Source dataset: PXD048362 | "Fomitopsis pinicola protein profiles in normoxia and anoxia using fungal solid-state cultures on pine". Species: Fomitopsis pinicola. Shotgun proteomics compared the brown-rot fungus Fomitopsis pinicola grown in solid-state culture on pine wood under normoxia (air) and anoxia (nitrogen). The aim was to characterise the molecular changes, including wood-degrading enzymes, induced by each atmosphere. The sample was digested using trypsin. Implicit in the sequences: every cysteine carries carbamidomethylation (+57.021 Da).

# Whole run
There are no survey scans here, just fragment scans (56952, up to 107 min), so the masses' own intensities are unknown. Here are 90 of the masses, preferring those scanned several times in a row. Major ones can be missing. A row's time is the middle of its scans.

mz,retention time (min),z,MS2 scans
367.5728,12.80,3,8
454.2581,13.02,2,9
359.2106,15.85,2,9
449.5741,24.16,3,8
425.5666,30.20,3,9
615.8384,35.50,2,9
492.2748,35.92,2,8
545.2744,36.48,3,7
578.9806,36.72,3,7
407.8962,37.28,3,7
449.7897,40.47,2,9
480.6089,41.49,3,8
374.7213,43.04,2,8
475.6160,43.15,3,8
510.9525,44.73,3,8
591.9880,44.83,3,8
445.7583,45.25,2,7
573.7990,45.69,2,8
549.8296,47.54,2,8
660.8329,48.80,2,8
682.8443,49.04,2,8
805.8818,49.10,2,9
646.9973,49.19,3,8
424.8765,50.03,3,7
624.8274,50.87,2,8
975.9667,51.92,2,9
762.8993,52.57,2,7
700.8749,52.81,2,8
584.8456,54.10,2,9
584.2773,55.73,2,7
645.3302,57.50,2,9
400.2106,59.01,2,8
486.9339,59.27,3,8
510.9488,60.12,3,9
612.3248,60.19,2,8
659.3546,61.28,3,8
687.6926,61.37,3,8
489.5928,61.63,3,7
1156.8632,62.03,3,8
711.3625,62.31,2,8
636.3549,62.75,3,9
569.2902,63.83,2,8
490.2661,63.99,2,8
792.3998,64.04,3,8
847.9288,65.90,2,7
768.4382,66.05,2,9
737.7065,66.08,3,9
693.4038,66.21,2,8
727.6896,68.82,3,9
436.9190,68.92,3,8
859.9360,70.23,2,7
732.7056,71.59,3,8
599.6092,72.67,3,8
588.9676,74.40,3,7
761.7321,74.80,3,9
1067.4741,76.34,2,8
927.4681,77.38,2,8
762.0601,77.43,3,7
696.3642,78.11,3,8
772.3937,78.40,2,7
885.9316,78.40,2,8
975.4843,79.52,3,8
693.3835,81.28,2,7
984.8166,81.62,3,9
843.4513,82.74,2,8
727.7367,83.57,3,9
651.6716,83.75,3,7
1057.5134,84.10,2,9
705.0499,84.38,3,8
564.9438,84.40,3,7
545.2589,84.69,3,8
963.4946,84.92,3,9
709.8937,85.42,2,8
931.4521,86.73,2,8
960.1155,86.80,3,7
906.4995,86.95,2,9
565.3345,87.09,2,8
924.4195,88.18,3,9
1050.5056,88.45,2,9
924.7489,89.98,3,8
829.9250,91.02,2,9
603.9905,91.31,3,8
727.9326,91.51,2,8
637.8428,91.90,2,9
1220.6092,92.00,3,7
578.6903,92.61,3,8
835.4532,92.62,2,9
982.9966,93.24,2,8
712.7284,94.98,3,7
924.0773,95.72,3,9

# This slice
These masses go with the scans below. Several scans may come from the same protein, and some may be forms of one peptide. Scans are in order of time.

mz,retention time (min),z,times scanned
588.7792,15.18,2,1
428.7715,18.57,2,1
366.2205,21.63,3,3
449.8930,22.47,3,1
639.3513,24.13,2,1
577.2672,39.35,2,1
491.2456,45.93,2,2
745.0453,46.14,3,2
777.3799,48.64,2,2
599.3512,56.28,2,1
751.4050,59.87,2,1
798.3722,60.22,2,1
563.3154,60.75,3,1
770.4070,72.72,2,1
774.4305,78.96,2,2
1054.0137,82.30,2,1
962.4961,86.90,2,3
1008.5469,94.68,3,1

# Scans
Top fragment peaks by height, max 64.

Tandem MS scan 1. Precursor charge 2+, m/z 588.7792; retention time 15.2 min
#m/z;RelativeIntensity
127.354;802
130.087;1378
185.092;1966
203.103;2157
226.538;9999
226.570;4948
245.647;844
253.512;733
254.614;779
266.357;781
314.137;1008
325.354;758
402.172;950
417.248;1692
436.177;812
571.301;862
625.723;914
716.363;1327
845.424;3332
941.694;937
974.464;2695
Best match: TTEENNALER, probability 0.90
Source protein: Ig-like domain-containing protein (FOMPIDRAFT_1120276, S8EEC8, Fomitopsis schrenkii)
Labelled peaks:
mz,ion
185.092,b2-H2O
203.103,b2
314.137,b3-H2O
417.248,y3
716.363,y6
845.424,y7
974.464,y8

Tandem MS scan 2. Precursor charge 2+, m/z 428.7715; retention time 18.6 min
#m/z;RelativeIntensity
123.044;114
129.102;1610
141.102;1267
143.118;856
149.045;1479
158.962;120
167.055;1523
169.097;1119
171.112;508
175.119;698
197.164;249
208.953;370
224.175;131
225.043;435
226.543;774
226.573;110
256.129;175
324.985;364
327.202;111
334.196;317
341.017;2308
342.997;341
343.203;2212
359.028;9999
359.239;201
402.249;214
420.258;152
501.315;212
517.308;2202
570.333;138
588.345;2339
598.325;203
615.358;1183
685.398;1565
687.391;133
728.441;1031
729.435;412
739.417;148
Best match: KLNVLNR, probability 0.90
Source protein: 3-hydroxyisobutyryl-CoA hydrolase (FOMPIDRAFT_126076, S8FBQ0, Fomitopsis schrenkii)
Labelled peaks:
mz,ion
175.119,y1
224.175,b2-H2O
402.249,y3
420.258,parent-NH3^2
501.315,y4
598.325,y5-NH3
615.358,y5
728.441,y6

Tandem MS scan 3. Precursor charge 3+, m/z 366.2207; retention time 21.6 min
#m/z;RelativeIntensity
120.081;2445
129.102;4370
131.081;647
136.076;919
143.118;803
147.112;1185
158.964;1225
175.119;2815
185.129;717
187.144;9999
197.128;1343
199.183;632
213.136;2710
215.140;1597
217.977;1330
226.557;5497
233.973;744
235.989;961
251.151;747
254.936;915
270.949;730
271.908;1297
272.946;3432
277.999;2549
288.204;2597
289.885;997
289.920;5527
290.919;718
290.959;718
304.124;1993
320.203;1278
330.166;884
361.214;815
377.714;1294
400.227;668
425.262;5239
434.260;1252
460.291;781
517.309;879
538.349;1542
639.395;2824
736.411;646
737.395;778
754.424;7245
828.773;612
Best match: KTLDTLHLR, probability 0.99
Source protein: 3-hydroxyisobutyryl-CoA hydrolase (FOMPIDRAFT_126076, S8FBQ0, Fomitopsis schrenkii)
Labelled peaks:
mz,ion
175.119,y1
213.136,y3^2
288.204,y2
320.203,y5^2
330.166,internal-TLD
377.714,y6^2
425.262,y3
434.260,y7^2
538.349,y4
639.395,y5
736.411,y6-H2O
737.395,y6-NH3
754.424,y6

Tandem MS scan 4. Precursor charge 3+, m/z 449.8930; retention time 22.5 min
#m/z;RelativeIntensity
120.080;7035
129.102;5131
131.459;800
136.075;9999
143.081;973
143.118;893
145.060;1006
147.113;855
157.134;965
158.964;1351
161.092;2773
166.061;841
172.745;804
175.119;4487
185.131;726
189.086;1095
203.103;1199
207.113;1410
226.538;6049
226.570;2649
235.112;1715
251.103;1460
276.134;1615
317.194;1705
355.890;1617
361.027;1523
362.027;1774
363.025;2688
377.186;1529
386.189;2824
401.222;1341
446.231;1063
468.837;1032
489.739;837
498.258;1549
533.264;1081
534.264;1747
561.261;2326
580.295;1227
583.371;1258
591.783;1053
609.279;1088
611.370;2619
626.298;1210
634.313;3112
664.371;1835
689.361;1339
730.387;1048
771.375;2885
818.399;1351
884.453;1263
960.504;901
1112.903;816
Best match: TSFQLHTSEAAR, probability 0.99
Source protein: Ig-like domain-containing protein (FOMPIDRAFT_1120276, S8EEC8, Fomitopsis schrenkii)
Labelled peaks:
mz,ion
120.080,immonium F
161.092,a2
175.119,y1
189.086,b2
317.194,y3
377.186,y7-H2O^2
386.189,y7^2
446.231,y4
533.264,y5
580.295,y10^2
634.313,y6
771.375,y7
884.453,y8

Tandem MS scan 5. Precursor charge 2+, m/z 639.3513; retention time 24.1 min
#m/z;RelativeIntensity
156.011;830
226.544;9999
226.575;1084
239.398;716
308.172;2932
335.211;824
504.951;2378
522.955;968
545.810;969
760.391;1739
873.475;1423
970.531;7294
Best match: LGHPLGEANITR, probability 0.90
Source protein: L-lactate dehydrogenase (cytochrome) (FOMPIDRAFT_1058029, S8FSM8, Fomitopsis schrenkii)
Labelled peaks:
mz,ion
308.172,b3
760.391,y7
873.475,y8
970.531,y9

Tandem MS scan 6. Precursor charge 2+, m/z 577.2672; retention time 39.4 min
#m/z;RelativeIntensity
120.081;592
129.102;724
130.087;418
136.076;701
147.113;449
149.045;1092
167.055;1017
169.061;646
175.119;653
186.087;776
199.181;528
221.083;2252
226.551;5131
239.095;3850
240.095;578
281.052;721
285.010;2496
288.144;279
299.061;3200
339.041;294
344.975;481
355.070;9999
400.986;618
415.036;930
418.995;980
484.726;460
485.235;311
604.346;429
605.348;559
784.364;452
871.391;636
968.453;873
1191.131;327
Best match: GQPSDGGFGFGK, probability 0.90
Source protein: PAS domain-containing protein (FOMPIDRAFT_1032339, S8DZE2, Fomitopsis schrenkii)
Labelled peaks:
mz,ion
120.081,immonium F
129.102,y1-H2O
130.087,y1-NH3
147.113,y1
169.061,b2-NH3
186.087,b2
484.726,y10^2
784.364,y8
871.391,y9
968.453,y10

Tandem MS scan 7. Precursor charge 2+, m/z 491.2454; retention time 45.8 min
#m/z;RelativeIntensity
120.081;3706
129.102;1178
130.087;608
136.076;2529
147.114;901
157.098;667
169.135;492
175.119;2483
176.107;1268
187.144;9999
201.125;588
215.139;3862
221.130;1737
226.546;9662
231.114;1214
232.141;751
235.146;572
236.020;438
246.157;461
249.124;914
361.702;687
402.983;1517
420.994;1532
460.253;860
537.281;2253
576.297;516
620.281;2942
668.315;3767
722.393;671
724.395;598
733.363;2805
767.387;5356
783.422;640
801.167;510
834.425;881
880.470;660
Best match: FTLCVEGR, probability 0.99
Source protein: PAS domain-containing protein (FOMPIDRAFT_1032339, S8DZE2, Fomitopsis schrenkii)
Labelled peaks:
mz,ion
120.081,immonium F
175.119,y1
221.130,a2
231.114,b2-H2O
232.141,y2
249.124,b2
460.253,y4
620.281,y5
733.363,y6
834.425,y7

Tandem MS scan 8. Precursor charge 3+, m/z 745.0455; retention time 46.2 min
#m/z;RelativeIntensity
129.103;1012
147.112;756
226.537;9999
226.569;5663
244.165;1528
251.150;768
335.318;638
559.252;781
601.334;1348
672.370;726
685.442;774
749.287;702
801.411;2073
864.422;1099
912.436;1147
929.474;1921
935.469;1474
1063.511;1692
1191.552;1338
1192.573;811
Best match: HLGPLDSSGAQQLQEASAAQPK, probability 0.99
Source protein: L-lactate dehydrogenase (cytochrome) (FOMPIDRAFT_1058029, S8FSM8, Fomitopsis schrenkii)
Labelled peaks:
mz,ion
129.103,y1-H2O
147.112,y1
244.165,y2
251.150,b2
601.334,y6
672.370,y7
801.411,y8
864.422,b9
912.436,y9-NH3
929.474,y9
935.469,b10
1063.511,b11

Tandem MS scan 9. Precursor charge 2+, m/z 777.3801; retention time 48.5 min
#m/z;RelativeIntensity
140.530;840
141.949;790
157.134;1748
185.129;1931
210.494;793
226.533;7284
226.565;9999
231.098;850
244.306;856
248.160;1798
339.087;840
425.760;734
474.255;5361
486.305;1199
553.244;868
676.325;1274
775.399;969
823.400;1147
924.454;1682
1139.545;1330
Best match: IATENTTFAMPETK, probability 0.99
Source protein: 3-hydroxyisobutyryl-CoA hydrolase (FOMPIDRAFT_126076, S8FBQ0, Fomitopsis schrenkii)
Labelled peaks:
mz,ion
157.134,a2
185.129,b2
248.160,y2
474.255,y4
676.325,y6
823.400,y7
924.454,y8
1139.545,y10

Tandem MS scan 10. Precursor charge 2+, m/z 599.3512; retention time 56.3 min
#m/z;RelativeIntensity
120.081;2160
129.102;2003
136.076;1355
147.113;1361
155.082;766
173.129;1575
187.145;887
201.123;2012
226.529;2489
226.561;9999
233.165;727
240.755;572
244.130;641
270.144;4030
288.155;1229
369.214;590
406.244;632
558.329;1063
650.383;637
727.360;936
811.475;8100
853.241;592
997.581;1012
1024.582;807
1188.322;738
Best match: SLSVPGVAVNVR, probability 0.90
Source protein: Ig-like domain-containing protein (FOMPIDRAFT_1120276, S8EEC8, Fomitopsis schrenkii)
Labelled peaks:
mz,ion
155.082,internal-PG
173.129,a2
201.123,b2
270.144,b3-H2O
288.155,b3
369.214,b4-H2O
406.244,y8^2
558.329,y5
811.475,y8
997.581,y10

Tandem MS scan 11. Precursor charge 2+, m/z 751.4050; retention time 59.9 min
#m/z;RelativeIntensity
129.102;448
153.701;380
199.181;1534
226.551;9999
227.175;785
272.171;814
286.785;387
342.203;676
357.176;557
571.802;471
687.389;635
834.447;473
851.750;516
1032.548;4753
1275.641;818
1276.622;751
Best match: ILDQPTFSSIQPR, probability 0.99
Source protein: Ig-like domain-containing protein (FOMPIDRAFT_1120276, S8EEC8, Fomitopsis schrenkii)
Labelled peaks:
mz,ion
199.181,a2
227.175,b2
272.171,y2
342.203,b3
357.176,internal-LDQ
571.802,y10-H2O^2
687.389,y6
834.447,y7
1032.548,y9
1275.641,y11

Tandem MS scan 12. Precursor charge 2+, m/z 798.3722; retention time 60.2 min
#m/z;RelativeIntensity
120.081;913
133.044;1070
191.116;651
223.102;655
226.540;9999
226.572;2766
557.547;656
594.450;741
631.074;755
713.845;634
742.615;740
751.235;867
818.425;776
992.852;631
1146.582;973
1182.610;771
Best match: AFCAGGDVASVVEDAK, probability 0.60 / none of these, probability 0.40
Source protein: 3-hydroxyisobutyryl-CoA hydrolase (FOMPIDRAFT_126076, S8FBQ0, Fomitopsis schrenkii), if the peptide is right
Labelled peaks:
mz,ion
120.081,immonium F
133.044,immonium C(cam)
191.116,a2
818.425,y8
1146.582,y12

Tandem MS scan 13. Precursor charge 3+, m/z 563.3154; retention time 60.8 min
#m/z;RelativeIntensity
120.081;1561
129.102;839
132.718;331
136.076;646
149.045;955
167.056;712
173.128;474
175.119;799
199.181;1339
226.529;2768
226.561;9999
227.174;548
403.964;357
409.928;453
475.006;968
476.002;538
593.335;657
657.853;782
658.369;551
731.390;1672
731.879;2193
Best match: LLFEQQVLMRPSAR, probability 0.90
Source protein: Ig-like domain-containing protein (FOMPIDRAFT_1120276, S8EEC8, Fomitopsis schrenkii)
Labelled peaks:
mz,ion
120.081,immonium F
175.119,y1
199.181,a2
227.174,b2
593.335,y10^2
657.853,y11^2
731.390,y12^2

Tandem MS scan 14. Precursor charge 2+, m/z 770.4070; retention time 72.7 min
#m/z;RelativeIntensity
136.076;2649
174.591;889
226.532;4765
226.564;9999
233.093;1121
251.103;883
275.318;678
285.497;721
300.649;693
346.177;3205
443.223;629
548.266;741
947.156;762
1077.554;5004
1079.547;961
Best match: YSLVPLGYVEGSGAK, probability 0.60 / none of these, probability 0.40
Source protein: Ig-like domain-containing protein (FOMPIDRAFT_1120276, S8EEC8, Fomitopsis schrenkii), if the peptide is right
Labelled peaks:
mz,ion
136.076,immonium Y
233.093,b2-H2O
251.103,b2
346.177,b3-H2O
548.266,y6
1077.554,y11

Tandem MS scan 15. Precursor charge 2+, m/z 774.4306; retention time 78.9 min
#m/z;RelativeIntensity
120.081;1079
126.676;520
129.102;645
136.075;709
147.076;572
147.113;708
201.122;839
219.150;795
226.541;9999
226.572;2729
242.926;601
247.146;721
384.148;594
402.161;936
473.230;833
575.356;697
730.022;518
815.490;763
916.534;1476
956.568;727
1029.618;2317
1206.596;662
Best match: SSGSTVLTLDELVVK, probability 0.90
Source protein: 3-hydroxyisobutyryl-CoA hydrolase (FOMPIDRAFT_126076, S8FBQ0, Fomitopsis schrenkii)
Labelled peaks:
mz,ion
129.102,y1-H2O
147.076,a2
147.113,y1
402.161,b5-H2O
815.490,y7
916.534,y8
1029.618,y9

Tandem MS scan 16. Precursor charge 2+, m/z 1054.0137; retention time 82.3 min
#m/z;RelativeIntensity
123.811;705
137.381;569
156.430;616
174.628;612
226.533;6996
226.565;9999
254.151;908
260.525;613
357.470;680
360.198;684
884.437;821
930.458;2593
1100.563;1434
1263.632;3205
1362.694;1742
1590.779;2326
Best match: ATVMNPMVYGLPTEEEIGR, probability 0.90
Source protein: 3-hydroxyisobutyryl-CoA hydrolase (FOMPIDRAFT_126076, S8FBQ0, Fomitopsis schrenkii)
Labelled peaks:
mz,ion
254.151,b3-H2O
930.458,y8
1100.563,y10
1263.632,y11
1362.694,y12
1590.779,y14

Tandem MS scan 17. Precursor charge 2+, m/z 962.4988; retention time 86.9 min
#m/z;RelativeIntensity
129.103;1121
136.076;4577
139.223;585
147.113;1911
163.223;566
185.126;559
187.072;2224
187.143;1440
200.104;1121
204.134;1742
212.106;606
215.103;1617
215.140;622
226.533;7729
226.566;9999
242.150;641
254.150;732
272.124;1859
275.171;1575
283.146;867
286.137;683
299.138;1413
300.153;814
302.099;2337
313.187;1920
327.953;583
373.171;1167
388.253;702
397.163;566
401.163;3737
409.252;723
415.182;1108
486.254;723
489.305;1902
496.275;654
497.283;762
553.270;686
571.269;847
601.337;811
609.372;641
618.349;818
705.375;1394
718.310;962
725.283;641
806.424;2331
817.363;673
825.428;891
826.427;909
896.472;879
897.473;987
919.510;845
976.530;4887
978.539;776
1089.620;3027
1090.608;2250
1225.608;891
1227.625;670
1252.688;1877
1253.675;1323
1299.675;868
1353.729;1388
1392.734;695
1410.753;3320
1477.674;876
Best match: VDGEIGTYLGLTSETLAGK, probability 0.99
Source protein: 3-hydroxyisobutyryl-CoA hydrolase (FOMPIDRAFT_126076, S8FBQ0, Fomitopsis schrenkii)
Labelled peaks:
mz,ion
129.103,y1-H2O
136.076,immonium Y
147.113,y1
187.072,internal-GE
187.143,internal-LT-CO
204.134,y2
215.103,b2
215.140,internal-LT
242.150,internal-LAG
272.124,b3
275.171,y3
300.153,internal-GEI
302.099,internal-DGE
373.171,a4
388.253,y4
401.163,b4
415.182,internal-DGEI
489.305,y5
553.270,b6-H2O
571.269,b6
618.349,y6
705.375,y7
806.424,y8
817.363,b8-H2O
919.510,y9
976.530,y10
1089.620,y11
1252.688,y12
1353.729,y13
1392.734,y14-H2O
1410.753,y14

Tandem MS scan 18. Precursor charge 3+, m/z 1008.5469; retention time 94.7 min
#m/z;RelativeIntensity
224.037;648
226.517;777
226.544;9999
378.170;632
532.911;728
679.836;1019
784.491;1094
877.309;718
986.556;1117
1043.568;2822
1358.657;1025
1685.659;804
Best match: RPSVLFEGCGPGTPVSLLIGSDAPLVVSAK, probability 0.60 / none of these, probability 0.40
Source protein: Ig-like domain-containing protein (FOMPIDRAFT_1120276, S8EEC8, Fomitopsis schrenkii), if the peptide is right
Labelled peaks:
mz,ion
679.836,b13^2
784.491,y8
986.556,y10
1043.568,y11
1358.657,b13

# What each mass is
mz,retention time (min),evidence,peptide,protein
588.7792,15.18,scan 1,TTEENNALER,Ig-like domain-containing protein (S8EEC8)
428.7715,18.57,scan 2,KLNVLNR,3-hydroxyisobutyryl-CoA hydrolase (S8FBQ0)
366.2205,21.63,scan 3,KTLDTLHLR,3-hydroxyisobutyryl-CoA hydrolase (S8FBQ0)
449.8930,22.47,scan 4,TSFQLHTSEAAR,Ig-like domain-containing protein (S8EEC8)
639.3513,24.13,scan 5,LGHPLGEANITR,L-lactate dehydrogenase (cytochrome) (S8FSM8)
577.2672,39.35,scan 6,GQPSDGGFGFGK,PAS domain-containing protein (S8DZE2)
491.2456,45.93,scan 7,FTLCVEGR,PAS domain-containing protein (S8DZE2)
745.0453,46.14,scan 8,HLGPLDSSGAQQLQEASAAQPK,L-lactate dehydrogenase (cytochrome) (S8FSM8)
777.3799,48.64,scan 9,IATENTTFAMPETK,3-hydroxyisobutyryl-CoA hydrolase (S8FBQ0)
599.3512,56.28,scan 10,SLSVPGVAVNVR,Ig-like domain-containing protein (S8EEC8)
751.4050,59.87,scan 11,ILDQPTFSSIQPR,Ig-like domain-containing protein (S8EEC8)
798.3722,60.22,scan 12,AFCAGGDVASVVEDAK (uncertain),"3-hydroxyisobutyryl-CoA hydrolase (S8FBQ0), if the peptide is right"
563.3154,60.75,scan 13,LLFEQQVLMRPSAR,Ig-like domain-containing protein (S8EEC8)
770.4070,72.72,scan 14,YSLVPLGYVEGSGAK (uncertain),"Ig-like domain-containing protein (S8EEC8), if the peptide is right"
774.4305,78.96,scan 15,SSGSTVLTLDELVVK,3-hydroxyisobutyryl-CoA hydrolase (S8FBQ0)
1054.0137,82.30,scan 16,ATVMNPMVYGLPTEEEIGR,3-hydroxyisobutyryl-CoA hydrolase (S8FBQ0)
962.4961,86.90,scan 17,VDGEIGTYLGLTSETLAGK,3-hydroxyisobutyryl-CoA hydrolase (S8FBQ0)
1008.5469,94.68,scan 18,RPSVLFEGCGPGTPVSLLIGSDAPLVVSAK (uncertain),"Ig-like domain-containing protein (S8EEC8), if the peptide is right"

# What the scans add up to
- Scans 1, 4, 10, 11 and 13: 5 peptides of Ig-like domain-containing protein (FOMPIDRAFT_1120276, S8EEC8, Fomitopsis schrenkii). These scans cover residues 396-405, 792-803, 961-985 and 1014-1027 of its 1318 residues. Scans 14 and 18 may belong here too.
- Scans 2, 3, 9, 15, 16 and 17: 6 peptides of 3-hydroxyisobutyryl-CoA hydrolase (FOMPIDRAFT_126076, S8FBQ0, Fomitopsis schrenkii). These scans cover residues 30-36, 133-146, 162-180, 276-284, 386-404 and 412-426 of its 466 residues. Scan 12 may belong here too.
- Scans 5 and 8: 2 peptides of L-lactate dehydrogenase (cytochrome) (FOMPIDRAFT_1058029, S8FSM8, Fomitopsis schrenkii). These scans cover residues 74-95 and 195-206 of its 504 residues.
- Scans 6 and 7: 2 peptides of PAS domain-containing protein (FOMPIDRAFT_1032339, S8DZE2, Fomitopsis schrenkii). These scans cover residues 251-270 of its 347 residues.